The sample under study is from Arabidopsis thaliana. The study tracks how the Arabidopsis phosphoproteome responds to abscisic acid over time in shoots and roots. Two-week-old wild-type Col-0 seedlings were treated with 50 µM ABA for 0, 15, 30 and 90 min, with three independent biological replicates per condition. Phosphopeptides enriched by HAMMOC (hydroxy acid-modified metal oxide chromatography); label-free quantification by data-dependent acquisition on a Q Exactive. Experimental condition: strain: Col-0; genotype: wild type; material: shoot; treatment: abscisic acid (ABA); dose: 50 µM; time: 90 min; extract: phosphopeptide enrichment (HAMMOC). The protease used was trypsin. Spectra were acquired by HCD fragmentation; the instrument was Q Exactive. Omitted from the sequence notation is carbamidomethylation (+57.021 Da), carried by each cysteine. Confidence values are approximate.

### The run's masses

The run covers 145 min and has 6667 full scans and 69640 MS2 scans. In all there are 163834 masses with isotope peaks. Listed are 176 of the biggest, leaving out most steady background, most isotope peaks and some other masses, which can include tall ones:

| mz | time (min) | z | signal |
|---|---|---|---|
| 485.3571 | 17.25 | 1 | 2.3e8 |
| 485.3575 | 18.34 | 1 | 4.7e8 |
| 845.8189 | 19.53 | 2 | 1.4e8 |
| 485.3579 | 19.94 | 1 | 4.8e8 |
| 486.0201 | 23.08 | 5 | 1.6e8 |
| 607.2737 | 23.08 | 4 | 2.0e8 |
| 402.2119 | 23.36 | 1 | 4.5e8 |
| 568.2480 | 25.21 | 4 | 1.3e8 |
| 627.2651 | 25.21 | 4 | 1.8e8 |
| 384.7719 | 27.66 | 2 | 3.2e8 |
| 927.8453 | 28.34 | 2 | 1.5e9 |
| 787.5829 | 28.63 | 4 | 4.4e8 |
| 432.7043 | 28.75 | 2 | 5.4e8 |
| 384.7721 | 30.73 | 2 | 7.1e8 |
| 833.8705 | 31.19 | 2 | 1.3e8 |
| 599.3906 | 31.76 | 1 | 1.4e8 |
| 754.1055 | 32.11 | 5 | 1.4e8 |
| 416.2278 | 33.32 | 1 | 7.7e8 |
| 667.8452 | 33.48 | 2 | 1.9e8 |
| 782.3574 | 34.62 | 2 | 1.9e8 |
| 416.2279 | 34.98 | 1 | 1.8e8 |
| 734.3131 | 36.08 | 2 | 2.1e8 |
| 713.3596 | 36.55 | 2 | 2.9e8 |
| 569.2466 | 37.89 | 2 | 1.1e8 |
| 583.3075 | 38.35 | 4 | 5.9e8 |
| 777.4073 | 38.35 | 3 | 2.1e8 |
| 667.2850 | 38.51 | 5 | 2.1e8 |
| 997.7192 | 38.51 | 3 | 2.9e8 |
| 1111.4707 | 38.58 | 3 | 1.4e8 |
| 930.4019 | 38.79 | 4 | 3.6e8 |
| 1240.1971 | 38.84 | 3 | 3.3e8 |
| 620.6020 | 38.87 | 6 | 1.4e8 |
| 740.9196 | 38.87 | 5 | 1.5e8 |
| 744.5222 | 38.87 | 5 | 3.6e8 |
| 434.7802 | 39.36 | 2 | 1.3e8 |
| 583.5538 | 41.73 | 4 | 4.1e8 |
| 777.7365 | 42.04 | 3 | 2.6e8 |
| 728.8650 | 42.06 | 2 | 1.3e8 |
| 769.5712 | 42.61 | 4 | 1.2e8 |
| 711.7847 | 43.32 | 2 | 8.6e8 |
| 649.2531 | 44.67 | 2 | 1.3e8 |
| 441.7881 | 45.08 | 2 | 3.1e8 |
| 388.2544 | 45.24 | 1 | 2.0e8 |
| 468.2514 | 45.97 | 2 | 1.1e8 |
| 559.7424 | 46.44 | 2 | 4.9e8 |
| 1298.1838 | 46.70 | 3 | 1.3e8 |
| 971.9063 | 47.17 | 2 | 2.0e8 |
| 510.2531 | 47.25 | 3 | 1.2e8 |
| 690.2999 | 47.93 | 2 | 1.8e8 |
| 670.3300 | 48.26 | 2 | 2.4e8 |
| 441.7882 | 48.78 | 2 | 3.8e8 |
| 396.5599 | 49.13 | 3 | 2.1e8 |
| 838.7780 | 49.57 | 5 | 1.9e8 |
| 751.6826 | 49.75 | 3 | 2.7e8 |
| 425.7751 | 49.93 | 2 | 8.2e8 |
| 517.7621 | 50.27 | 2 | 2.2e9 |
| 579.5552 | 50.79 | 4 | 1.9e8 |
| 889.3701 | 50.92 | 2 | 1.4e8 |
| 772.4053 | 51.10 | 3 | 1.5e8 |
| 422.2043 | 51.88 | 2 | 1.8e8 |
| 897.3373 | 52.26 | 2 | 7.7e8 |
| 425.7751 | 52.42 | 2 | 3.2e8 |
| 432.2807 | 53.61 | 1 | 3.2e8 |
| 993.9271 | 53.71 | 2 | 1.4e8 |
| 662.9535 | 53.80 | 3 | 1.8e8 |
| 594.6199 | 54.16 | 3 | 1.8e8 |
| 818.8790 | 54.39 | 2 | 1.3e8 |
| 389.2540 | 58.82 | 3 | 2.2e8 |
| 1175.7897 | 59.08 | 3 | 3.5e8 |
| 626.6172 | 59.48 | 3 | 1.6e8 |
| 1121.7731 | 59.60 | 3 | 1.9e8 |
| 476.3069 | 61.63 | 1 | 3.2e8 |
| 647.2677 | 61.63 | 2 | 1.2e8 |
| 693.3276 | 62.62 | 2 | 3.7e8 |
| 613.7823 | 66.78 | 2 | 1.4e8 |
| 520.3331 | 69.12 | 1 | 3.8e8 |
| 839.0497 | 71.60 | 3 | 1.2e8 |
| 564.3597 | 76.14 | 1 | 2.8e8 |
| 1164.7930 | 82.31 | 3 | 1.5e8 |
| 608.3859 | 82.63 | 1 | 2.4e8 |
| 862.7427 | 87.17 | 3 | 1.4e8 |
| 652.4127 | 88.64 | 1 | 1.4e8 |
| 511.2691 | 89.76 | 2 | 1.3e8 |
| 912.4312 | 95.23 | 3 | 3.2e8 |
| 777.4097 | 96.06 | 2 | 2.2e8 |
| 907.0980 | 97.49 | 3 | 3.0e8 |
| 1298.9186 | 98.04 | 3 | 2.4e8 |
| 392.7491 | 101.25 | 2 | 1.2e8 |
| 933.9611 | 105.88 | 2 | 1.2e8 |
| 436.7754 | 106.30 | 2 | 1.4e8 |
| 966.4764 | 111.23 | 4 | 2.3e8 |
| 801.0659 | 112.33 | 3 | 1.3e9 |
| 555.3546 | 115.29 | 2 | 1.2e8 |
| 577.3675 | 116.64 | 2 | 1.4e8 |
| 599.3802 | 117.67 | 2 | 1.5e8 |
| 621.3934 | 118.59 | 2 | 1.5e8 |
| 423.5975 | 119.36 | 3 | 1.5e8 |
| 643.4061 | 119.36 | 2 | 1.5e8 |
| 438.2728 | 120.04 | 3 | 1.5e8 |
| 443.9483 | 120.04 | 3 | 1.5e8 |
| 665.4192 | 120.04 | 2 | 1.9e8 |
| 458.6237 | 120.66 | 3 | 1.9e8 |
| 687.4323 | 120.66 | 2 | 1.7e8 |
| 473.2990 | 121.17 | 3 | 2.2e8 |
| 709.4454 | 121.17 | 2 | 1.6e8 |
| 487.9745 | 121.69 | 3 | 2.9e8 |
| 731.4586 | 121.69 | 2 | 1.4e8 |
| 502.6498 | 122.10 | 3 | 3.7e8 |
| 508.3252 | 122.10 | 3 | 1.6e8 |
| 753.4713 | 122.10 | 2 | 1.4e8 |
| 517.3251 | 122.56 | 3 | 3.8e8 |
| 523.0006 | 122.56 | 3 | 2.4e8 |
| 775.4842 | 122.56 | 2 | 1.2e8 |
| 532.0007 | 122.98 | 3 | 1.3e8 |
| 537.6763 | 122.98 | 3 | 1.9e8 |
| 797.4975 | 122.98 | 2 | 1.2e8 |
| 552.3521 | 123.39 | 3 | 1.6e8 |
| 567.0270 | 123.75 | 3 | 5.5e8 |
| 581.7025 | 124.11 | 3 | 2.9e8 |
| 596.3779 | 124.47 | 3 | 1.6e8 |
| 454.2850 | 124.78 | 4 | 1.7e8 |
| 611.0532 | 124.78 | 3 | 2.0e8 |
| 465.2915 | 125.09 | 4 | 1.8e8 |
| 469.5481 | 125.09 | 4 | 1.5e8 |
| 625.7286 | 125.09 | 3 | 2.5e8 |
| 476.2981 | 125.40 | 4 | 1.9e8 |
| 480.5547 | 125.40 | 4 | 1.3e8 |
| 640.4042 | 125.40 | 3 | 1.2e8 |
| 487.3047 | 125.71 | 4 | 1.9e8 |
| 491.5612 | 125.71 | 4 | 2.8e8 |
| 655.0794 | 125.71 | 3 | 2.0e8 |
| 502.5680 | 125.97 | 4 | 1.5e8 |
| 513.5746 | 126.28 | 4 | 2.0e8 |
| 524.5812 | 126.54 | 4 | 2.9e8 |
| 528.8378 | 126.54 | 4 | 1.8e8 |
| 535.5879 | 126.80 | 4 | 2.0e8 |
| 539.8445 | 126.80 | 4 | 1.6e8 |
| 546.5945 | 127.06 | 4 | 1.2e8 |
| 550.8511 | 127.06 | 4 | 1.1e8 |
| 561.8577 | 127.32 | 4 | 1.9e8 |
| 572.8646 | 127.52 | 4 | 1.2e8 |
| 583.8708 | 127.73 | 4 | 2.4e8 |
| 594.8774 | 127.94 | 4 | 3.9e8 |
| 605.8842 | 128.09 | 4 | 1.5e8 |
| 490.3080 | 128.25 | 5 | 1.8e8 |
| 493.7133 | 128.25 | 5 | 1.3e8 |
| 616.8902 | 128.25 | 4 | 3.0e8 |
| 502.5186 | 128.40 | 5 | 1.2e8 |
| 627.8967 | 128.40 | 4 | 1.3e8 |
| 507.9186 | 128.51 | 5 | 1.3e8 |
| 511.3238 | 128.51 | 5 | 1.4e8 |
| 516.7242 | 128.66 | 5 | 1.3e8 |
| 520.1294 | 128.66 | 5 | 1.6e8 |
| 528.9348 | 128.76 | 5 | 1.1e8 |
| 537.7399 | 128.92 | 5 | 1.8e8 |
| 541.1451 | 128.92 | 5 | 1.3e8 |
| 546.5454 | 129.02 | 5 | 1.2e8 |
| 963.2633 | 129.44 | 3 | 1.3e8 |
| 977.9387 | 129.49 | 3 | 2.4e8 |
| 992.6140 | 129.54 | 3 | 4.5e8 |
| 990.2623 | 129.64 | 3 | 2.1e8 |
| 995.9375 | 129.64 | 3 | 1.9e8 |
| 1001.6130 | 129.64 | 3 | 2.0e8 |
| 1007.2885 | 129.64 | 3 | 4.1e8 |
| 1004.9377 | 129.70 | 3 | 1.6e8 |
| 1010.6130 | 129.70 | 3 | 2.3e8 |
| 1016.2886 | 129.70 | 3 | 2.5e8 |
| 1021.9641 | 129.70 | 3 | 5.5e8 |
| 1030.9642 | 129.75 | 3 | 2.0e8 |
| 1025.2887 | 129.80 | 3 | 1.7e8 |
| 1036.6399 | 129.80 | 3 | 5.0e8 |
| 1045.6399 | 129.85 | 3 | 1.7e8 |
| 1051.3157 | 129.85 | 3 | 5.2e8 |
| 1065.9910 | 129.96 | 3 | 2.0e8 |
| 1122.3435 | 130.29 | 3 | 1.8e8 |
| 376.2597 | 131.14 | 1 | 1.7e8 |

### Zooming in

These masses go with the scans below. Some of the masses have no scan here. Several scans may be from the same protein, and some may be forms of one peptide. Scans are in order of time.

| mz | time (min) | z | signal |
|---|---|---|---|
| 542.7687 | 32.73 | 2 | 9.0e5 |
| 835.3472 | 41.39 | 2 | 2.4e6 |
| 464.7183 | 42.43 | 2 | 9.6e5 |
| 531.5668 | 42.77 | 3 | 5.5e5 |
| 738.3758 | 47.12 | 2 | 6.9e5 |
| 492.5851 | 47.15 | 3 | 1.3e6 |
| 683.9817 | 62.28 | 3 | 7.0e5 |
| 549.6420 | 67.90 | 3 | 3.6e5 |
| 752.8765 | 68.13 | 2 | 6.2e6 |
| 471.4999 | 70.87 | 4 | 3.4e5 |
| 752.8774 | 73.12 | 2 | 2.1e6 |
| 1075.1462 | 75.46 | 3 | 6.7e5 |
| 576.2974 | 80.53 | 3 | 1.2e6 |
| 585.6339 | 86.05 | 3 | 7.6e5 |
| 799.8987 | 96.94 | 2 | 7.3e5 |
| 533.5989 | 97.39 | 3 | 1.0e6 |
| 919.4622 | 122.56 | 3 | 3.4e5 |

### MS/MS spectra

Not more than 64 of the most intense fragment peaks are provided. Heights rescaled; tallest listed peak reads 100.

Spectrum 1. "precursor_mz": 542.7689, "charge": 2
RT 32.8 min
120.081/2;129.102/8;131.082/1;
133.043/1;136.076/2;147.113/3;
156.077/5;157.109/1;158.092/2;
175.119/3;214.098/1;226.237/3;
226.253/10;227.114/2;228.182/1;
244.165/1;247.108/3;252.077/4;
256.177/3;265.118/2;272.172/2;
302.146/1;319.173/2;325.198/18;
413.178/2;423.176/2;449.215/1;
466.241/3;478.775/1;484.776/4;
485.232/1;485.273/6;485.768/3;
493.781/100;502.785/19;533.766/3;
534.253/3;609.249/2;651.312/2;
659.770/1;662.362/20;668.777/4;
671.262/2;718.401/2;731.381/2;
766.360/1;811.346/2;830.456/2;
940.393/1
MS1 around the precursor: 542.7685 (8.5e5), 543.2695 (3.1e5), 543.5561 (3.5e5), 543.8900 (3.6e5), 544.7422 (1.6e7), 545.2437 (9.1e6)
Top hit: RVS[Phospho]PVFGSR
Est. probability: 99%
From: Uncharacterized protein (Q9LSD1)
Matched peaks:
120.081 → Imm-F
157.109 → y1-H2O
158.092 → y1-NH3
175.119 → y1
228.182 → a2
256.177 → b2
302.146 → y3-NH3
319.173 → y3
325.198 → b3-H3PO4
423.176 → b3
449.215 → y4-NH3
466.241 → y4
493.781 → precursor-H3PO4++
533.766 → precursor-H2O++
534.253 → precursor-NH3++
662.362 → y6
731.381 → y7-H3PO4
766.360 → b6
811.346 → y7-H2O
830.456 → y8-H3PO4

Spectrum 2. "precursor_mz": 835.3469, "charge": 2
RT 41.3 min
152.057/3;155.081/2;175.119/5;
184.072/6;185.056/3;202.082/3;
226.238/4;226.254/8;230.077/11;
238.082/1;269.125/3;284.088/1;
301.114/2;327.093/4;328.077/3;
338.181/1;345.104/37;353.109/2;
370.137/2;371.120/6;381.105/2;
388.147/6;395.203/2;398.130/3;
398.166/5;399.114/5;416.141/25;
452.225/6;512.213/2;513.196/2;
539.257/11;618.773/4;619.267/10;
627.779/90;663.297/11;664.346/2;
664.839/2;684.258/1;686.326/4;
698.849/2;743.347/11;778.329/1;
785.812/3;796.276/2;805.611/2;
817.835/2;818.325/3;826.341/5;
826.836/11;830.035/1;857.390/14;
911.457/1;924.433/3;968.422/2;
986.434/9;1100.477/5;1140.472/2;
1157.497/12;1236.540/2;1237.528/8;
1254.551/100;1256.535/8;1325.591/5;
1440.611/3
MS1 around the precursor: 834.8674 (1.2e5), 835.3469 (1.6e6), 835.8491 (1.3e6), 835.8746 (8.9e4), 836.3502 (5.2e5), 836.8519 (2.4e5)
Top hit: NN[Deamidated]DAPGNENGFSGGYR
Est. probability: 85%
Runners-up: N[Deamidated]NDAPGNENGFSGGYR 10%
The site of the modification is ambiguous.
From: RGG repeats nuclear RNA binding protein C (RGGC, Q9LVT8)
Matched peaks for the first candidate:
155.081 → int PG
175.119 → y1
202.082 → a2
230.077 → b2
269.125 → int PGN
301.114 → int GNE
327.093 → b3-H2O
328.077 → b3-NH3
338.181 → y2
345.104 → b3
388.147 → a4
395.203 → y3
398.130 → b4-H2O
398.166 → int PGNE
399.114 → b4-NH3
416.141 → b4
452.225 → y4
512.213 → int PGNEN
513.196 → b5
539.257 → y5
618.773 → y12-H2O++
619.267 → y12-NH3++
627.779 → y12++
663.297 → y13++
684.258 → b7
686.326 → y6
743.347 → y7
778.329 → y15++
796.276 → b8-NH3
826.341 → precursor-H2O++
826.836 → precursor-NH3++
857.390 → y8
968.422 → y9-H2O
986.434 → y9
1100.477 → y10
1140.472 → y11-NH3
1157.497 → y11
1236.540 → y12-H2O
1237.528 → y12-NH3
1254.551 → y12
1325.591 → y13
1440.611 → y14

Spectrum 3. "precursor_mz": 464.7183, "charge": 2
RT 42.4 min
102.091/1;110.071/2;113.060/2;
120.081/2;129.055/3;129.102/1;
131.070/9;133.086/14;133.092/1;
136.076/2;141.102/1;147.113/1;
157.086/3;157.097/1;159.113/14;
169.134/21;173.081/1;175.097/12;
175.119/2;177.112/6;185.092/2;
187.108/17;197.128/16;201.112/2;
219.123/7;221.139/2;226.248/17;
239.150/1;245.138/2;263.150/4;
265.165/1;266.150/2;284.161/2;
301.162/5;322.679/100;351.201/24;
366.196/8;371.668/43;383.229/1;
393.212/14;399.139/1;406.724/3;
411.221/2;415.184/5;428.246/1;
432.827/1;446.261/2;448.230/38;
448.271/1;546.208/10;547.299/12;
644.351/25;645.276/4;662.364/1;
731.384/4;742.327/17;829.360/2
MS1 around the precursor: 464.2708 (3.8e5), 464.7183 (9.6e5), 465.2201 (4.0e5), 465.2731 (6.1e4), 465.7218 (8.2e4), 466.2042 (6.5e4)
Top hit: VSPVFGS[Phospho]R
Est. probability: 99%
From: Uncharacterized protein (Q9LSD1)
Matched peaks:
120.081 → Imm-F
157.097 → int SP-CO
159.113 → a2
169.134 → int PV-CO
175.119 → y1
185.092 → int SP
187.108 → b2
197.128 → int PV
266.150 → b3-H2O
284.161 → b3
301.162 → y3-H3PO4
322.679 → y6-H3PO4++
366.196 → y7-H3PO4++
371.668 → y6++
383.229 → b4
399.139 → y3
415.184 → y7++
448.230 → y4-H3PO4
546.208 → y4
547.299 → y5-H3PO4
644.351 → y6-H3PO4
645.276 → y5
731.384 → y7-H3PO4
742.327 → y6
829.360 → y7

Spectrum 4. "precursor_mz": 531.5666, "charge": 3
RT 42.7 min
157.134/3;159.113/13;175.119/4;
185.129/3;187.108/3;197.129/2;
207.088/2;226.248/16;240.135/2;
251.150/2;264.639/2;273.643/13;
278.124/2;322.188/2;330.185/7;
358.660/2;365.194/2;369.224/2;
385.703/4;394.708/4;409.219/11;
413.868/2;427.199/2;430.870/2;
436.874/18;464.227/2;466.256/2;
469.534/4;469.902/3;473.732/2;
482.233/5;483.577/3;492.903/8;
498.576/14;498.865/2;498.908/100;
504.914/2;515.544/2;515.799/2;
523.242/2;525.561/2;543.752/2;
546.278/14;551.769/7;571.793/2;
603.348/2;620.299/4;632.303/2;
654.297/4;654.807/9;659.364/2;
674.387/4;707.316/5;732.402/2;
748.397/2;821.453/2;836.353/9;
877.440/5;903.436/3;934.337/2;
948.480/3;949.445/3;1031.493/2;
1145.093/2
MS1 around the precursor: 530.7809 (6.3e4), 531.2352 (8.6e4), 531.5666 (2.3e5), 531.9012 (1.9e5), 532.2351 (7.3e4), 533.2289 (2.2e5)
Top hit: SVS[Phospho]HAQDELHSFR
Est. probability: 98%
From: hypothetical protein (AT9943_LOCUS11560, A0A7G2ERQ6)
Matched peaks:
159.113 → a2
175.119 → y1
187.108 → b2
251.150 → int LH
264.639 → y4-H2O++
273.643 → y4++
322.188 → y2
330.185 → y5++
385.703 → y6-H2O++
394.708 → y6++
409.219 → y3
413.868 → y10+++
464.227 → b5-H3PO4
469.534 → y11+++
498.908 → precursor-H3PO4+++
525.561 → precursor-H2O+++
543.752 → b10-H3PO4++
546.278 → y4
551.769 → y9++
620.299 → y10++
654.807 → y11-H3PO4++
659.364 → y5
707.316 → b7-H3PO4
836.353 → b8-H3PO4
903.436 → y7
934.337 → b8
949.445 → b9-H3PO4
1031.493 → y8

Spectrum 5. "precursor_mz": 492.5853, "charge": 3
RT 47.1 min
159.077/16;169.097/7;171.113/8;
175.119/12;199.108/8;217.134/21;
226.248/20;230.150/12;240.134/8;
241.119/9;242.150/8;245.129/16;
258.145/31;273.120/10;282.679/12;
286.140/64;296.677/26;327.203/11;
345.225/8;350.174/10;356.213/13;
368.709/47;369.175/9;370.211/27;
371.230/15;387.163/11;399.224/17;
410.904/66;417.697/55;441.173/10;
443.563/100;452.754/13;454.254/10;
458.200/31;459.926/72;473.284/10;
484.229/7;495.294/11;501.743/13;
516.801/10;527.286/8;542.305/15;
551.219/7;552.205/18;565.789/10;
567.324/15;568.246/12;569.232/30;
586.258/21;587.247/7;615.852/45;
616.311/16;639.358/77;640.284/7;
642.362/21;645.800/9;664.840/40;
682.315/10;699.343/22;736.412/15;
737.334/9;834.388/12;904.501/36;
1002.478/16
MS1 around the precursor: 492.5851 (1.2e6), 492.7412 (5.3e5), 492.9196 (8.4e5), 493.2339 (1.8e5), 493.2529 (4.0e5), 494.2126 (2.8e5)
Top hit: FPTKPAPPS[Phospho]QAVR
Est. probability: 99%
From: RGG repeats nuclear RNA binding protein C (RGGC, Q9LVT8)
Matched peaks:
169.097 → int PA
171.113 → int AV
175.119 → y1
199.108 → int PT
217.134 → a2
230.150 → int TK
245.129 → b2
327.203 → int PTK
345.225 → y3
368.709 → y7-H3PO4++
369.175 → y6++
370.211 → b7++
417.697 → y7++
443.563 → y12+++
452.754 → y9-H3PO4++
459.926 → precursor-H3PO4+++
473.284 → y4
495.294 → int PTKPA
501.743 → y9++
516.801 → y10-H3PO4++
542.305 → y5-H3PO4
565.789 → y10++
567.324 → y11-H3PO4++
615.852 → y12-H3PO4++
616.311 → y11++
639.358 → y6-H3PO4
640.284 → y5
642.362 → b6
664.840 → y12++
736.412 → y7-H3PO4
737.334 → y6
834.388 → y7
904.501 → y9-H3PO4
1002.478 → y9

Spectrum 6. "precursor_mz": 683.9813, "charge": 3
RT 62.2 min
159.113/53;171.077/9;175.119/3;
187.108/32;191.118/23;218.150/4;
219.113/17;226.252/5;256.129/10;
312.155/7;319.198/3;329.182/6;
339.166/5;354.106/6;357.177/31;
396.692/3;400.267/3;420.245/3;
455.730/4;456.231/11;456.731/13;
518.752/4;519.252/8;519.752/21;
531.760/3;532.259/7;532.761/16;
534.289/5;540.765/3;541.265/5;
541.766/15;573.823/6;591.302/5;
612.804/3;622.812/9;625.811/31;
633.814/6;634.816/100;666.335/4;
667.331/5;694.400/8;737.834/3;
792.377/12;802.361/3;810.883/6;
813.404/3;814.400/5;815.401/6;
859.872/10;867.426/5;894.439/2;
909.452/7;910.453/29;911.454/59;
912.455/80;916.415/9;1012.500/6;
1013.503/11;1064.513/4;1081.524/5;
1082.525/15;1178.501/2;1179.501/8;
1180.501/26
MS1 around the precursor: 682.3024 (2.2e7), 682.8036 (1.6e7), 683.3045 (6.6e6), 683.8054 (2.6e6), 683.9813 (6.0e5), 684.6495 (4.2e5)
Top hit: AFLDEDDPNQLPQS[Phospho]PKR
Est. probability: 99%
From: At2g30530/T6B20.12 (MADA4, O04342)
Matched peaks:
175.119 → y1
191.118 → a2
219.113 → b2
396.692 → y6++
400.267 → y3
573.823 → y10-H3PO4++
622.812 → y10++
694.400 → y6-H3PO4
737.834 → y12++
792.377 → y6
802.361 → y13++
810.883 → y14-H3PO4++
859.872 → y14++
867.426 → y15-H3PO4++
916.415 → y15++

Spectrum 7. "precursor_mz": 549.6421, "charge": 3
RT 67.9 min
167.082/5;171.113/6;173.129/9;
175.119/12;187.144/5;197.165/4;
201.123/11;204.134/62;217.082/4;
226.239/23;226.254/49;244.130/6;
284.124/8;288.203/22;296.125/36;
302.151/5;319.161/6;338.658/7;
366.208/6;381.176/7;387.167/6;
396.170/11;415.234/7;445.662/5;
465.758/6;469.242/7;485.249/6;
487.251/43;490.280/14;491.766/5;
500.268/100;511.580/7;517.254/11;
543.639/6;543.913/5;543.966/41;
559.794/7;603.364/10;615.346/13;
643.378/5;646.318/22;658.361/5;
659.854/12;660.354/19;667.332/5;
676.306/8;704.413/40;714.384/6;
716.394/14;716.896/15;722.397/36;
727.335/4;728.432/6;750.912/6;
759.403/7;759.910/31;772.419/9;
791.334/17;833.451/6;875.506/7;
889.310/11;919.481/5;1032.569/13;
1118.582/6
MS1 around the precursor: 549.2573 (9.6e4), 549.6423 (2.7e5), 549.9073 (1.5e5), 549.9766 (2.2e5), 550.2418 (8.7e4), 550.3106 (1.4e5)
Top hit: KSLSINEFLKPADGK
Est. probability: 99%
From: RGG repeats nuclear RNA binding protein C (RGGC, Q9LVT8) (or a close relative)
Matched peaks:
204.134 → y2
244.130 → y5++
284.124 → int PAD
319.161 → y3
469.242 → y5-H2O
487.251 → y5
543.639 → precursor-H2O+++
543.966 → precursor-NH3+++
559.794 → y10++
615.346 → y6
643.378 → b6
659.854 → y12++
660.354 → y12++ iso1
716.394 → y13++
716.896 → y13++ iso1
722.397 → b13++
728.432 → y7
750.912 → b14++
759.910 → y14++
772.419 → b7
875.506 → y8
919.481 → b8
1032.569 → b9
1118.582 → y10

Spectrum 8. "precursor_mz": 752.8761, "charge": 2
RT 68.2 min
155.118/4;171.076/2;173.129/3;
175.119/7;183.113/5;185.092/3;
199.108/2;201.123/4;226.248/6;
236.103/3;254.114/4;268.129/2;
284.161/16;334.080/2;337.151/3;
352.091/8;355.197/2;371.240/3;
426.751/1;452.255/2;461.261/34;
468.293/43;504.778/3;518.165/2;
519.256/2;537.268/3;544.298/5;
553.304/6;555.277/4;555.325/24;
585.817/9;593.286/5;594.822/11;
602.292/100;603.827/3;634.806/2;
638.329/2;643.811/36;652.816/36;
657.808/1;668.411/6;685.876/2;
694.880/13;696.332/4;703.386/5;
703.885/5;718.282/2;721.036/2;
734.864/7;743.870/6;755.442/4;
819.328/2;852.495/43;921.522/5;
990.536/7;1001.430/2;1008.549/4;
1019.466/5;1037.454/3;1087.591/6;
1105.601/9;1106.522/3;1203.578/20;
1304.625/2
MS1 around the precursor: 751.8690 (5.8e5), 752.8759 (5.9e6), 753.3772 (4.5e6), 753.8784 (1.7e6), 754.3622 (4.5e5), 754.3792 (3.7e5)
Top hit: ISTPSS[Phospho]PSLSPPVR
Est. probability: 98%
From: Ankyrin repeat protein (At1g73350, A0A1P8APD7)
Matched peaks:
173.129 → a2
175.119 → y1
183.113 → b2-H2O
185.092 → int PS
199.108 → int TP
201.123 → b2
284.161 → b3-H2O
334.080 → int PSS[Phospho]-H2O
352.091 → int PSS[Phospho]
371.240 → y3
426.751 → y8++
461.261 → y9-H3PO4++
468.293 → y4
504.778 → y10-H3PO4++
553.304 → y11-H3PO4++
555.277 → b6-H3PO4
555.325 → y5
593.286 → y11-H2O++
602.292 → y11++
603.827 → y12-H3PO4++
643.811 → y12-H2O++
652.816 → y12++
668.411 → y6
696.332 → y13++
703.885 → precursor-H3PO4++
743.870 → precursor-H2O++
755.442 → y7
819.328 → b8-H2O
852.495 → y8
921.522 → y9-H3PO4
1008.549 → y10-H3PO4
1037.454 → b10
1105.601 → y11-H3PO4
1106.522 → y10
1203.578 → y11
1304.625 → y12

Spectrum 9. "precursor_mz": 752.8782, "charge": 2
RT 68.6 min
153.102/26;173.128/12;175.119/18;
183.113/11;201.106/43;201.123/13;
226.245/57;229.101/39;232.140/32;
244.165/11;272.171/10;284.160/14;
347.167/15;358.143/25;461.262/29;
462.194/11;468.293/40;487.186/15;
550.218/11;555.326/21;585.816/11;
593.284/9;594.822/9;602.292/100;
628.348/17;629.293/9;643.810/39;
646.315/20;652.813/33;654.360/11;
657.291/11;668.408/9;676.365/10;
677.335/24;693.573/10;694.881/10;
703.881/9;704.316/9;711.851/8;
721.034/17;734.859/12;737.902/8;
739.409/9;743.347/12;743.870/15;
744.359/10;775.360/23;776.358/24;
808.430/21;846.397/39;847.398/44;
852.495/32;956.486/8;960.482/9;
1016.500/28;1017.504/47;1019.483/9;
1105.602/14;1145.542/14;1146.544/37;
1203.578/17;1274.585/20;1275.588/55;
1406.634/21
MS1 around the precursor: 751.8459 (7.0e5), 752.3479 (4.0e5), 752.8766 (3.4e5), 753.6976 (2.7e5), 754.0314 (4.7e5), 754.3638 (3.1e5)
Same precursor as scan 8 and at about the same time. Shared peaks include that scan's y1, y4, y5, y6, y8, y11, y11++ and y12++.
Top hit: ISTPSS[Phospho]PSLSPPVR
Est. probability: 98%
From: Ankyrin repeat protein (At1g73350, A0A1P8APD7)
Matched peaks:
173.128 → a2
175.119 → y1
183.113 → b2-H2O
201.123 → b2
284.160 → b3-H2O
461.262 → y9-H3PO4++
468.293 → y4
555.326 → y5
593.284 → y11-H2O++
602.292 → y11++
643.810 → y12-H2O++
652.813 → y12++
668.408 → y6
703.881 → precursor-H3PO4++
743.870 → precursor-H2O++
744.359 → precursor-NH3++
852.495 → y8
1019.483 → y9
1105.602 → y11-H3PO4
1203.578 → y11

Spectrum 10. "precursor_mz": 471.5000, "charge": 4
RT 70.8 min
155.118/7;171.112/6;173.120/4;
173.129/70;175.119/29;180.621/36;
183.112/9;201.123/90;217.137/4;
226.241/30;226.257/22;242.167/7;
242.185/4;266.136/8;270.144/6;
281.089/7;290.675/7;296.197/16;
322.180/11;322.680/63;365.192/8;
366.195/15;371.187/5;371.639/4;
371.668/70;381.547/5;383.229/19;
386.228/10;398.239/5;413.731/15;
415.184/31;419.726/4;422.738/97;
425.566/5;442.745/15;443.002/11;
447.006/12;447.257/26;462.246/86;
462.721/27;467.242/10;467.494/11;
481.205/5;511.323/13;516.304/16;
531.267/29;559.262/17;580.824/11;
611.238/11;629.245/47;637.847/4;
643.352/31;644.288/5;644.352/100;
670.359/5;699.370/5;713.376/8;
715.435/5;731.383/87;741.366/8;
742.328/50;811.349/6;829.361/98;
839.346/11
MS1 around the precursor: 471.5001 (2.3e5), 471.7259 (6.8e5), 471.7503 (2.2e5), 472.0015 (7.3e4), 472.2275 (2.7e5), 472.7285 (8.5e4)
Top hit: KS[Phospho]LSINEFLKPADGKR
Est. probability: 65%
Runners-up: KSLS[Phospho]INEFLKPADGKR 25%
The site of the modification is ambiguous.
From: RGG repeats nuclear RNA binding protein C (RGGC, Q9LVT8)
Matched peaks for the first candidate:
175.119 → y1
180.621 → y3++
322.180 → y6++
386.228 → y7++
398.239 → b4-H3PO4
425.566 → y11+++
447.006 → precursor-H3PO4++++
447.257 → precursor-H3PO4++++ iso1
467.242 → precursor-NH3++++
467.494 → precursor-NH3++++ iso1
511.323 → b5-H3PO4
516.304 → y9++
580.824 → y10++
637.847 → y11++
643.352 → y6

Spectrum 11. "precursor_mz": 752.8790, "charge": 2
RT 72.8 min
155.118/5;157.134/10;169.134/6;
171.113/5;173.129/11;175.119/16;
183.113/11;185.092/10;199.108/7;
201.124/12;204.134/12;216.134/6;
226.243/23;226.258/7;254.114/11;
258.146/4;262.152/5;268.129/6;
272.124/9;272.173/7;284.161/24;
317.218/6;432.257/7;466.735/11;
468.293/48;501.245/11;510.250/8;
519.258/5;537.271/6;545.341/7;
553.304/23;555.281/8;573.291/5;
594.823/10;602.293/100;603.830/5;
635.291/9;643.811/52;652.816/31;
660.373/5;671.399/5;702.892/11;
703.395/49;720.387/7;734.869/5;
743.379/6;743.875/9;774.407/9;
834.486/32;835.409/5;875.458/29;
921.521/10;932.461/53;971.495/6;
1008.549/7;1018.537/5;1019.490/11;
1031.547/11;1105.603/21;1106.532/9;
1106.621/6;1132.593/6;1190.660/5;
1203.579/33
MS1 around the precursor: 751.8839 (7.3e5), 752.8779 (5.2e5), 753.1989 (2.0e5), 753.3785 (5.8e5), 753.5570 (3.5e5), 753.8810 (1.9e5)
Same precursor as scan 9, but 4 min later. A modification may sit on another residue here, which would move the fragments between the two sites. The peaks in common include scan 9's b2, y1, y4, y9, y11, y11++ and y12++.
Top hit: ISTPSSPSLS[Phospho]PPVR
Est. probability: 98%
From: Ankyrin repeat protein (At1g73350, A0A1P8APD7)
Matched peaks:
171.113 → int TP-CO
173.129 → a2
175.119 → y1
183.113 → b2-H2O
185.092 → int PS
199.108 → int TP
201.124 → b2
254.114 → int PSS-H2O
272.124 → int PSS
284.161 → b3-H2O
466.735 → y8++
468.293 → y4
501.245 → y9-H2O++
510.250 → y9++
553.304 → y11-H3PO4++
555.281 → b6-H2O
573.291 → b6
602.293 → y11++
603.830 → y12-H3PO4++
635.291 → y5
643.811 → y12-H2O++
652.816 → y12++
743.875 → precursor-H2O++
834.486 → y8-H3PO4
835.409 → y7
921.521 → y9-H3PO4
932.461 → y8
1008.549 → y10-H3PO4
1019.490 → y9
1105.603 → y11-H3PO4
1106.532 → y10
1203.579 → y11

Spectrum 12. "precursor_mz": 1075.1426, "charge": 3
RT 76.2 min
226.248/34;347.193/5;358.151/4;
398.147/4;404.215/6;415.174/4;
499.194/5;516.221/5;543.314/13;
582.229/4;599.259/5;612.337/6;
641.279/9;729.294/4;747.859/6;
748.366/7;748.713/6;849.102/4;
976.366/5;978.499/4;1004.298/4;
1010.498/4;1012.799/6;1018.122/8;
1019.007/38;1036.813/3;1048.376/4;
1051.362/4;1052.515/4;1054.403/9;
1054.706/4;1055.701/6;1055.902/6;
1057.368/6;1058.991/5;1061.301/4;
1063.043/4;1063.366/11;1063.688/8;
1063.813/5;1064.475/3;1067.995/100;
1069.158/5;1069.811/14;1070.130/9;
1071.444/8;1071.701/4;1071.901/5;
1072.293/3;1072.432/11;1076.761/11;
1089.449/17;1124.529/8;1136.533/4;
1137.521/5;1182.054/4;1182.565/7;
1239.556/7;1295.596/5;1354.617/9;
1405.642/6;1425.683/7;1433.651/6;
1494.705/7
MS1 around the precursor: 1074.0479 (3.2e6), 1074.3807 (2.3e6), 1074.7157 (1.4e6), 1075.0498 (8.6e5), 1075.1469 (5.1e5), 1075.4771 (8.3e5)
Top hit: GNWGTTEDDIPPTSEEPTTEVEKS[Phospho]PVAEK
Est. probability: 85%
Runners-up: anything else 15%
From: RGG repeats nuclear RNA binding protein C (RGGC, Q9LVT8)
Matched peaks:
347.193 → y3
358.151 → b3
398.147 → b4-NH3
415.174 → b4
499.194 → b5-NH3
516.221 → b5
543.314 → y5
599.259 → b6-H2O
612.337 → y6-H3PO4
641.279 → int PPTSEE
729.294 → b7-NH3
747.859 → y13++
748.366 → y13++ iso1
976.366 → b9
1018.122 → y27+++
1019.007 → y19-H3PO4++
1058.991 → y19-H2O++
1067.995 → y19++
1071.444 → b10-H2O
1072.432 → b10-NH3
1089.449 → b10
1124.529 → y20++
1182.054 → y21++
1182.565 → y21++ iso1
1239.556 → y22++
1354.617 → y24++
1433.651 → y26++
1494.705 → y13

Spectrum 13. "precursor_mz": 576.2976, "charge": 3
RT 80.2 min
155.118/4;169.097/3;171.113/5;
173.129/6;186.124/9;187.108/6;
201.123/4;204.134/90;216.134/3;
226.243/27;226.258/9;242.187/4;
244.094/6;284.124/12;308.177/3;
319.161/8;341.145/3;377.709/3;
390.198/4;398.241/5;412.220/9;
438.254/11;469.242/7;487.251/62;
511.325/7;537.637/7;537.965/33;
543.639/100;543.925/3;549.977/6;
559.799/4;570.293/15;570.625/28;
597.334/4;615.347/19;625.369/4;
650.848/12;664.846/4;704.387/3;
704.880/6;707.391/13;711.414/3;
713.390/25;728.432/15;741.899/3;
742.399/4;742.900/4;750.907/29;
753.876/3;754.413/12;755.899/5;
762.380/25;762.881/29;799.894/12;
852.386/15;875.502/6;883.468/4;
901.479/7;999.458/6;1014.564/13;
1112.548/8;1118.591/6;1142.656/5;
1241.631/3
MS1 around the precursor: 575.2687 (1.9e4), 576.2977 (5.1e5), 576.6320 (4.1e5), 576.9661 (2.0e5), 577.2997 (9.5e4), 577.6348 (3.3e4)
Against scan 7, the neutral mass is about 79.97 Da heavier. The peaks in common include scan 7's y2, y3, y5, y6, y7, y8, y10 and y10++. Moved by the same mass, divided by the ion's charge: that scan's b7 to 852.386, b8 to 999.458, b9 to 1112.548, b13++ to 762.380, y14++ to 799.894.
Top hit: KSLS[Phospho]INEFLKPADGK
Est. probability: 99%
From: RGG repeats nuclear RNA binding protein C (RGGC, Q9LVT8) (or a close relative)
Matched peaks:
169.097 → int PA
173.129 → int SL-CO
186.124 → y2-H2O
187.108 → y2-NH3
201.123 → int SL
204.134 → y2
216.134 → b2
242.187 → int LK
244.094 → int NE
284.124 → int PAD
308.177 → y6++
319.161 → y3
341.145 → int PADG
377.709 → b7-H3PO4++
390.198 → y4
398.241 → b4-H3PO4
412.220 → int KPAD
438.254 → y8++
469.242 → y5-H2O
487.251 → y5
511.325 → b5-H3PO4
543.639 → precursor-H3PO4+++
559.799 → y10++
570.293 → precursor-H2O+++
570.625 → precursor-NH3+++
597.334 → y6-H2O
615.347 → y6
625.369 → b6-H3PO4
650.848 → y12-H3PO4++
707.391 → y13-H3PO4++
713.390 → b13-H3PO4++
728.432 → y7
741.899 → b14-H3PO4++
742.399 → b14-H3PO4++ iso1
742.900 → b14-H3PO4++ iso2
750.907 → y14-H3PO4++
754.413 → b7-H3PO4
762.380 → b13++
762.881 → b13++ iso1
799.894 → y14++
852.386 → b7
875.502 → y8
901.479 → b8-H3PO4
999.458 → b8
1014.564 → b9-H3PO4
1112.548 → b9
1118.591 → y10
1142.656 → b10-H3PO4

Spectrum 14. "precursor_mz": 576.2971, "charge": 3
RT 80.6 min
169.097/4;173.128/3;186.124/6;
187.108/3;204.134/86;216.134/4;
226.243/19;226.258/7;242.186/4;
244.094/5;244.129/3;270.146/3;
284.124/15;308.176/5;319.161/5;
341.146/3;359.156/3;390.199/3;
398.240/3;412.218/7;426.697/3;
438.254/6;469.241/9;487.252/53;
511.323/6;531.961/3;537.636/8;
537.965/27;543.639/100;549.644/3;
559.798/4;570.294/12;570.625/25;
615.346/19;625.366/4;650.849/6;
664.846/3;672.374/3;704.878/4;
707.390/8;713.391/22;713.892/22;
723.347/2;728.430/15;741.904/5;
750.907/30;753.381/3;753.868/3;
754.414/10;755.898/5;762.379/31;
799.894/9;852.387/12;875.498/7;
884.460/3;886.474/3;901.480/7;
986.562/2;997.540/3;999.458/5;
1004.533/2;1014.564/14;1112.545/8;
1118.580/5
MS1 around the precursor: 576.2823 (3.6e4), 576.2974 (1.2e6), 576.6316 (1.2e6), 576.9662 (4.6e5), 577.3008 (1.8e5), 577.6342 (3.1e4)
Same precursor as scan 13 and at about the same time. The peaks in common include that scan's y6, y6++, y7, y8, y8++, y10, y10++ and y14++.
Top hit: KSLS[Phospho]INEFLKPADGK
Est. probability: 99%
From: RGG repeats nuclear RNA binding protein C (RGGC, Q9LVT8) (or a close relative)
Matched peaks:
169.097 → int PA
186.124 → y2-H2O
187.108 → y2-NH3
204.134 → y2
216.134 → b2
242.186 → int LK
244.094 → int NE
244.129 → y5++
284.124 → int PAD
308.176 → y6++
319.161 → y3
341.146 → int PADG
390.199 → y4
398.240 → b4-H3PO4
412.218 → int KPAD
426.697 → b7++
438.254 → y8++
469.241 → y5-H2O
487.252 → y5
511.323 → b5-H3PO4
543.639 → precursor-H3PO4+++
559.798 → y10++
570.294 → precursor-H2O+++
570.625 → precursor-NH3+++
615.346 → y6
625.366 → b6-H3PO4
650.849 → y12-H3PO4++
707.390 → y13-H3PO4++
713.391 → b13-H3PO4++
713.892 → b13-H3PO4++ iso1
723.347 → b6
728.430 → y7
741.904 → b14-H3PO4++
750.907 → y14-H3PO4++
753.381 → b13-H2O++
753.868 → b13-NH3++
754.414 → b7-H3PO4
762.379 → b13++
799.894 → y14++
852.387 → b7
875.498 → y8
901.480 → b8-H3PO4
999.458 → b8
1004.533 → y9
1014.564 → b9-H3PO4
1112.545 → b9
1118.580 → y10

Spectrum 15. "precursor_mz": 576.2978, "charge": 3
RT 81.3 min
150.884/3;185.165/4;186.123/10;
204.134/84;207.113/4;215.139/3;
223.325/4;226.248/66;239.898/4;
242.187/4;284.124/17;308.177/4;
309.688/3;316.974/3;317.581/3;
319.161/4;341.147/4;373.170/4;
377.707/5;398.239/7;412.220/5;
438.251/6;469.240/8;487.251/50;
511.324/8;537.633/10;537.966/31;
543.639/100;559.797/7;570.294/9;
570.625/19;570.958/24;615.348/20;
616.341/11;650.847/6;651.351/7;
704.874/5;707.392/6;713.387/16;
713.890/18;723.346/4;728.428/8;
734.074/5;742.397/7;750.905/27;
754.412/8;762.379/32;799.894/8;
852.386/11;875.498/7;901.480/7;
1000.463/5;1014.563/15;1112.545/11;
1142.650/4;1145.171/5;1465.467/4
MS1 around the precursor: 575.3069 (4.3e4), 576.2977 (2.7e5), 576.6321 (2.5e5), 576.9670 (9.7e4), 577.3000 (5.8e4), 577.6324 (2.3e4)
The same precursor as scan 13. Recurring here: that scan's y5, y6, y6++, y7, y8, y8++, y10++ and y14++.
Top hit: KSLS[Phospho]INEFLKPADGK
Est. probability: 98%
From: RGG repeats nuclear RNA binding protein C (RGGC, Q9LVT8) (or a close relative)
Matched peaks:
186.123 → y2-H2O
204.134 → y2
242.187 → int LK
284.124 → int PAD
308.177 → y6++
319.161 → y3
341.147 → int PADG
373.170 → y4-NH3
377.707 → b7-H3PO4++
398.239 → b4-H3PO4
412.220 → int KPAD
438.251 → y8++
469.240 → y5-H2O
487.251 → y5
511.324 → b5-H3PO4
543.639 → precursor-H3PO4+++
559.797 → y10++
570.294 → precursor-H2O+++
570.625 → precursor-NH3+++
570.958 → precursor-NH3+++ iso1
615.348 → y6
616.341 → y11++
650.847 → y12-H3PO4++
651.351 → y12-H3PO4++ iso1
704.874 → b12++
707.392 → y13-H3PO4++
713.387 → b13-H3PO4++
713.890 → b13-H3PO4++ iso1
723.346 → b6
728.428 → y7
750.905 → y14-H3PO4++
754.412 → b7-H3PO4
762.379 → b13++
799.894 → y14++
852.386 → b7
875.498 → y8
901.480 → b8-H3PO4
1014.563 → b9-H3PO4
1112.545 → b9
1142.650 → b10-H3PO4

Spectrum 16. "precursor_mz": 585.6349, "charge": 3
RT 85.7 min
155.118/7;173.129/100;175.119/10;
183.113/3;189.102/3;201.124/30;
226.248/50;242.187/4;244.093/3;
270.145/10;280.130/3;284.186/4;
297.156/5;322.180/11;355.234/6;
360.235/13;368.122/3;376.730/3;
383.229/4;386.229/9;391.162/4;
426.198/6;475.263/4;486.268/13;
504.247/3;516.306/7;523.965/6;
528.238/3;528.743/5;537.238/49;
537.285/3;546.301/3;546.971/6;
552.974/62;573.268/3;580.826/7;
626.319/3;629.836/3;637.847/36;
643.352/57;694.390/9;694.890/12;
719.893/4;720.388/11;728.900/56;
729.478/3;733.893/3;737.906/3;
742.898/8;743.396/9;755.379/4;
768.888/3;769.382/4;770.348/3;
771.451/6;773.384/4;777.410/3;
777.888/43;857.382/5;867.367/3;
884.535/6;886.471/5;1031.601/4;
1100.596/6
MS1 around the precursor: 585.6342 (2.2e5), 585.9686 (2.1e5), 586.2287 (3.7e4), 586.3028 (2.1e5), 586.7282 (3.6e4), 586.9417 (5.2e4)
Top hit: SLS[Phospho]INEFLKPADGKR
Est. probability: 99%
From: RGG repeats nuclear RNA binding protein C (RGGC, Q9LVT8)
Matched peaks:
173.129 → a2
175.119 → y1
183.113 → b2-H2O
201.124 → b2
242.187 → int LK
244.093 → int NE
270.145 → b3-H3PO4
322.180 → y6++
360.235 → y3
368.122 → b3
383.229 → b4-H3PO4
386.229 → y7++
391.162 → int NEF
475.263 → y4
504.247 → int INEF
516.306 → y9++
546.301 → y5
552.974 → precursor-H3PO4+++
580.826 → y10++
626.319 → b6-H3PO4
637.847 → y11++
643.352 → y6
694.390 → y12++
694.890 → y12++ iso1
728.900 → y13-H3PO4++
768.888 → y13-H2O++
769.382 → y13-NH3++
771.451 → y7
773.384 → b7-H3PO4
777.888 → y13++
884.535 → y8
886.471 → b8-H3PO4
1031.601 → y9

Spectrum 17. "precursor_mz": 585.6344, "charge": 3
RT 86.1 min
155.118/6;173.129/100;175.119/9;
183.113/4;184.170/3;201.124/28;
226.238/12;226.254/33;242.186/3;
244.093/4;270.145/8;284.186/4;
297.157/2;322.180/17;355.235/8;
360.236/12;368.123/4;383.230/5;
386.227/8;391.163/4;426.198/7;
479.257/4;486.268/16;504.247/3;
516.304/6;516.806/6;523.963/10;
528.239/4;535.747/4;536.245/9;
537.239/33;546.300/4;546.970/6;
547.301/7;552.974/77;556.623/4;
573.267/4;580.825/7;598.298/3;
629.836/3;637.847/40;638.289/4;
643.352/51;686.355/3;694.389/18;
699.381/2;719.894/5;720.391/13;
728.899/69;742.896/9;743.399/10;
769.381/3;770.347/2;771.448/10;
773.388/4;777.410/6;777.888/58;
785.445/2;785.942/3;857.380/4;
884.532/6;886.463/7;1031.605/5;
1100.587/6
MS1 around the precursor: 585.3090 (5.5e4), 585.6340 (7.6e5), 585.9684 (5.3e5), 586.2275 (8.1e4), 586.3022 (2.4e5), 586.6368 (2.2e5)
The same precursor as scan 16 and at about the same time. The peaks in common include scan 16's y7++, y8, y9, y9++, y10++, y11++, y12++ and y13++.
Top hit: SLS[Phospho]INEFLKPADGKR
Est. probability: 99%
From: RGG repeats nuclear RNA binding protein C (RGGC, Q9LVT8)
Matched peaks:
173.129 → a2
175.119 → y1
183.113 → b2-H2O
201.124 → b2
242.186 → int LK
244.093 → int NE
270.145 → b3-H3PO4
322.180 → y6++
360.236 → y3
368.123 → b3
383.230 → b4-H3PO4
386.227 → y7++
391.163 → int NEF
504.247 → int INEF
516.304 → y9++
516.806 → y9++ iso1
546.300 → y5
552.974 → precursor-H3PO4+++
556.623 → y14+++
580.825 → y10++
637.847 → y11++
643.352 → y6
694.389 → y12++
728.899 → y13-H3PO4++
769.381 → y13-NH3++
771.448 → y7
773.388 → b7-H3PO4
777.888 → y13++
785.445 → y14-H3PO4++
785.942 → y14-H3PO4++ iso1
884.532 → y8
886.463 → b8-H3PO4
1031.605 → y9

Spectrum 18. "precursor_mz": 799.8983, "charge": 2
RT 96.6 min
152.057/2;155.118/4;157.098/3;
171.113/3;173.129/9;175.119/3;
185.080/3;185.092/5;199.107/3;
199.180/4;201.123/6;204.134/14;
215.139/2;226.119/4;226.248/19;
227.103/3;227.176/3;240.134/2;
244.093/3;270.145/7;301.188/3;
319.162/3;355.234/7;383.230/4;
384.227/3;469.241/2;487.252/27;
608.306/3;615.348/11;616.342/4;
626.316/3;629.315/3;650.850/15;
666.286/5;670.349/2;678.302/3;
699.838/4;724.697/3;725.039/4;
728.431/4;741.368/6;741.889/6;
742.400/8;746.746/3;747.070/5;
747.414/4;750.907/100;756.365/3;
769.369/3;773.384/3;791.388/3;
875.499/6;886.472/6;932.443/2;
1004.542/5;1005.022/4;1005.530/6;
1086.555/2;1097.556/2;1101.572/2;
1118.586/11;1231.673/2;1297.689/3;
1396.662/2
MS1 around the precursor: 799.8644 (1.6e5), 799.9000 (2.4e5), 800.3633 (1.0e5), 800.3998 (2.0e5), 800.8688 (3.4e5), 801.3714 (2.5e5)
Compared with scan 14, this peptide measures about 128.09 Da lighter. Shared peaks include that scan's y2, y3, y5, y6, y7, y8, y9 and y10.
Top hit: SLS[Phospho]INEFLKPADGK
Est. probability: 99%
From: RGG repeats nuclear RNA binding protein C (RGGC, Q9LVT8) (or a close relative)
Matched peaks:
173.129 → a2
201.123 → b2
204.134 → y2
244.093 → int NE
270.145 → b3-H3PO4
319.162 → y3
383.230 → b4-H3PO4
469.241 → y5-H2O
487.252 → y5
615.348 → y6
616.342 → y11++
626.316 → b6-H3PO4
650.850 → y12-H3PO4++
699.838 → y12++
728.431 → y7
750.907 → precursor-H3PO4++
773.384 → b7-H3PO4
791.388 → precursor-NH3++
875.499 → y8
886.472 → b8-H3PO4
1004.542 → y9
1118.586 → y10
1231.673 → y11
1297.689 → b12-H3PO4

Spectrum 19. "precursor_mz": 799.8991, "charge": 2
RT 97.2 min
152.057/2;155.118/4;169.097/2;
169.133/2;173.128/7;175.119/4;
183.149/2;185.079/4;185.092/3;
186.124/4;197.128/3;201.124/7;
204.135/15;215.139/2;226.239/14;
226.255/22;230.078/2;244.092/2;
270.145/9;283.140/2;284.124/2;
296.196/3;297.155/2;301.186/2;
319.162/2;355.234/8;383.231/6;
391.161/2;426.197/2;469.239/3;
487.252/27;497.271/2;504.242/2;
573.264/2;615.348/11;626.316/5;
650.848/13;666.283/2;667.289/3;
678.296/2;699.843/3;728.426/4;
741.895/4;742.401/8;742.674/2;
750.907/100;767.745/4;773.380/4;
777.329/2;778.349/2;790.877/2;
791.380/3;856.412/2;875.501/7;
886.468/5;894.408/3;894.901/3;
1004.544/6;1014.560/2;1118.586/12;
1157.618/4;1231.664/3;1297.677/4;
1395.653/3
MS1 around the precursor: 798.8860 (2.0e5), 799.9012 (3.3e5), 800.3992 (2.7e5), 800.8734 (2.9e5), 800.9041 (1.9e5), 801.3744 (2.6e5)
The same precursor as scan 18. Recurring here: that scan's y5, y6, y7, y8, y9, y10, y11 and y12++.
Top hit: SLS[Phospho]INEFLKPADGK
Est. probability: 99%
From: RGG repeats nuclear RNA binding protein C (RGGC, Q9LVT8) (or a close relative)
Matched peaks:
169.097 → int PA
173.128 → a2
186.124 → y2-H2O
201.124 → b2
204.135 → y2
244.092 → int NE
270.145 → b3-H3PO4
284.124 → int PAD
319.162 → y3
383.231 → b4-H3PO4
391.161 → int NEF
469.239 → y5-H2O
487.252 → y5
497.271 → b5-H3PO4
615.348 → y6
626.316 → b6-H3PO4
650.848 → y12-H3PO4++
699.843 → y12++
728.426 → y7
750.907 → precursor-H3PO4++
773.380 → b7-H3PO4
791.380 → precursor-NH3++
875.501 → y8
886.468 → b8-H3PO4
1004.544 → y9
1014.560 → b9-H3PO4
1118.586 → y10
1231.664 → y11
1297.677 → b12-H3PO4
1395.653 → b12

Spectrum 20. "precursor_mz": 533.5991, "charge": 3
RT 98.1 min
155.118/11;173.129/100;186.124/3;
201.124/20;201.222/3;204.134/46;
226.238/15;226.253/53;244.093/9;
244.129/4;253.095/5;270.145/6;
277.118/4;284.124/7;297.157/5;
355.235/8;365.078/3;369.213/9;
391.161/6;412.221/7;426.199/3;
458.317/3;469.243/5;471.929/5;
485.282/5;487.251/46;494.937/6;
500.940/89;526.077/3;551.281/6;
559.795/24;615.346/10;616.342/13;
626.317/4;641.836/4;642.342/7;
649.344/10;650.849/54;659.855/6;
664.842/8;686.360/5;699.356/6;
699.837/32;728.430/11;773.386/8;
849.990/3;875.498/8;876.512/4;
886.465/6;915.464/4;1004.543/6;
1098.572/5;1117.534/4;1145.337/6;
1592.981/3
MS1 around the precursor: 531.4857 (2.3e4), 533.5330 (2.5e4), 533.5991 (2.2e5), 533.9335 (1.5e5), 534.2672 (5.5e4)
The same neutral mass as scan 18, in a different charge state. The peaks in common include that scan's y2, y5, y6, y7, y8, y9, y11++ and y12++.
Top hit: SLS[Phospho]INEFLKPADGK
Est. probability: 99%
From: RGG repeats nuclear RNA binding protein C (RGGC, Q9LVT8) (or a close relative)
Matched peaks:
173.129 → a2
186.124 → y2-H2O
201.124 → b2
204.134 → y2
244.093 → int NE
244.129 → y5++
270.145 → b3-H3PO4
277.118 → int EF
284.124 → int PAD
391.161 → int NEF
412.221 → int KPAD
469.243 → y5-H2O
487.251 → y5
500.940 → precursor-H3PO4+++
551.281 → y10-NH3++
559.795 → y10++
615.346 → y6
616.342 → y11++
626.317 → b6-H3PO4
649.344 → b12-H3PO4++
650.849 → y12-H3PO4++
699.837 → y12++
728.430 → y7
773.386 → b7-H3PO4
875.498 → y8
886.465 → b8-H3PO4
1004.543 → y9

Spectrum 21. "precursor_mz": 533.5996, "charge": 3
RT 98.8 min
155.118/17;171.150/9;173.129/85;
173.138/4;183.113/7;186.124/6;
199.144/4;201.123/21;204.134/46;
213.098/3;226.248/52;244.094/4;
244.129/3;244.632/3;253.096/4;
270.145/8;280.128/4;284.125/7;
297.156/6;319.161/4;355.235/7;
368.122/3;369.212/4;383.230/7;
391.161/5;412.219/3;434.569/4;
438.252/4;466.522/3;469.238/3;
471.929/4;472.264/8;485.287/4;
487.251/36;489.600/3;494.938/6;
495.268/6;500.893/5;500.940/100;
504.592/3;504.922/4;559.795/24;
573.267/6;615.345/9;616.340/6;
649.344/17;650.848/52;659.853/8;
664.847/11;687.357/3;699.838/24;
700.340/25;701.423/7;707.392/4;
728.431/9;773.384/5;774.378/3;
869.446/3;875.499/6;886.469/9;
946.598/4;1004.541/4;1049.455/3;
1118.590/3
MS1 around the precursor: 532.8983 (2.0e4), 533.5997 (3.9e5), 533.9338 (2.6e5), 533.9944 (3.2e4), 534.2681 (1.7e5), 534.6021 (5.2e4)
The same precursor as scan 20. The peaks in common include scan 20's y5++, y6, y7, y8, y9, y10++, y11++ and y12++.
Top hit: SLS[Phospho]INEFLKPADGK
Est. probability: 99%
From: RGG repeats nuclear RNA binding protein C (RGGC, Q9LVT8) (or a close relative)
Matched peaks:
173.129 → a2
183.113 → b2-H2O
186.124 → y2-H2O
201.123 → b2
204.134 → y2
244.094 → int NE
244.129 → y5++
270.145 → b3-H3PO4
284.125 → int PAD
319.161 → y3
368.122 → b3
383.230 → b4-H3PO4
391.161 → int NEF
412.219 → int KPAD
438.252 → y8++
469.238 → y5-H2O
487.251 → y5
500.940 → precursor-H3PO4+++
504.592 → y13+++
559.795 → y10++
615.345 → y6
616.340 → y11++
649.344 → b12-H3PO4++
650.848 → y12-H3PO4++
699.838 → y12++
700.340 → y12++ iso1
707.392 → y13-H3PO4++
728.431 → y7
773.384 → b7-H3PO4
875.499 → y8
886.469 → b8-H3PO4
1004.541 → y9
1118.590 → y10

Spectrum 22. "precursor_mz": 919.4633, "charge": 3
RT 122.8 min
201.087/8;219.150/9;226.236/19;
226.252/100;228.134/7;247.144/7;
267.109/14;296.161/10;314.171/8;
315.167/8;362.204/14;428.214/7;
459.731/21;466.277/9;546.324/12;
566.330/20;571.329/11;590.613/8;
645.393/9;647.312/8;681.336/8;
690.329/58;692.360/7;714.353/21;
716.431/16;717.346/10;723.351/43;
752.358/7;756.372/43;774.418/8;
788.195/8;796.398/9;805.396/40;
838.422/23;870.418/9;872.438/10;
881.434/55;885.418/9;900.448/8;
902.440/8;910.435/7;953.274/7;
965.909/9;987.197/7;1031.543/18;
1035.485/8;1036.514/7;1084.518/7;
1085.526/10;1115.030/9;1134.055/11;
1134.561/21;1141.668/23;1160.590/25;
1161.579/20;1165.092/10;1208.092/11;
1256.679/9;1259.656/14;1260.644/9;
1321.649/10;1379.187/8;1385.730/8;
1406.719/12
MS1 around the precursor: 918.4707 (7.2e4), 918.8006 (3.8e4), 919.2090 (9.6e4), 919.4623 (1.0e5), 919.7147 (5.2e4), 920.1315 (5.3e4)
Top hit: [Acetyl]-ASLNPFDLLGDDAEDPSQLAVALSQK
Est. probability: 90%
From: RGG repeats nuclear RNA binding protein C (RGGC, Q9LVT8)
Matched peaks:
201.087 → b2
296.161 → b3-H2O
314.171 → b3
362.204 → y3
428.214 → b4
546.324 → y5
571.329 → y11++
645.393 → y6
716.431 → y7
900.448 → b8
1141.668 → y11
1165.092 → y22++
1256.679 → y12
1385.730 → y13

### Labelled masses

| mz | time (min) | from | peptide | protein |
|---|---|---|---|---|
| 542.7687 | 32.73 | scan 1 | RVS[Phospho]PVFGSR | Uncharacterized protein (Q9LSD1) |
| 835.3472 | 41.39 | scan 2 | NN[Deamidated]DAPGNENGFSGGYR (site uncertain) | RGGC |
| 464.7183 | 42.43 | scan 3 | VSPVFGS[Phospho]R | Uncharacterized protein (Q9LSD1) |
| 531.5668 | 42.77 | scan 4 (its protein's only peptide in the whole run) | SVS[Phospho]HAQDELHSFR | hypothetical protein (A0A7G2ERQ6) (rests on one peptide) |
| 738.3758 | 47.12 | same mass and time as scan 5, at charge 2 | FPTKPAPPS[Phospho]QAVR | RGGC |
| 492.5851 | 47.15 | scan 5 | FPTKPAPPS[Phospho]QAVR | RGGC |
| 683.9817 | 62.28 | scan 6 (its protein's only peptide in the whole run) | AFLDEDDPNQLPQS[Phospho]PKR | MADA4 (rests on one peptide) |
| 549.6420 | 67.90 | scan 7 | KSLSINEFLKPADGK | RGGC (or a close relative) |
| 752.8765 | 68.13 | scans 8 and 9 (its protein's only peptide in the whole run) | ISTPSS[Phospho]PSLSPPVR | Ankyrin repeat protein (A0A1P8APD7) (rests on one peptide) |
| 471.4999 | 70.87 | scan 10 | KS[Phospho]LSINEFLKPADGKR (site uncertain) | RGGC |
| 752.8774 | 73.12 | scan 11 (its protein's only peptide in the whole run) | ISTPSSPSLS[Phospho]PPVR | Ankyrin repeat protein (A0A1P8APD7) (rests on one peptide) |
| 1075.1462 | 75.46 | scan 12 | GNWGTTEDDIPPTSEEPTTEVEKS[Phospho]PVAEK | RGGC |
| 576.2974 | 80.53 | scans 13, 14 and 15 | KSLS[Phospho]INEFLKPADGK | RGGC (or a close relative) |
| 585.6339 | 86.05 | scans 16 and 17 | SLS[Phospho]INEFLKPADGKR | RGGC |
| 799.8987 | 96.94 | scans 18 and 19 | SLS[Phospho]INEFLKPADGK | RGGC (or a close relative) |
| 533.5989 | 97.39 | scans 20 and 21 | SLS[Phospho]INEFLKPADGK | RGGC (or a close relative) |
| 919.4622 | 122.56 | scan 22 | [Acetyl]-ASLNPFDLLGDDAEDPSQLAVALSQK | RGGC |

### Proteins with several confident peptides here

- Scans 1 and 3: 2 peptides of Uncharacterized protein (Q9LSD1). These scans cover residues 215-223 of its 223 residues.
- Scans 2, 5, 7, 10, 12, 13, 14, 15, 16, 17, 18, 19, 20, 21 and 22: 8 peptides of RGG repeats nuclear RNA binding protein C (RGGC, Q9LVT8). These scans cover residues 2-27, 43-55, 89-104, 171-199 and 298-313 of its 357 residues. 2 of the peptides could also come from a close relative.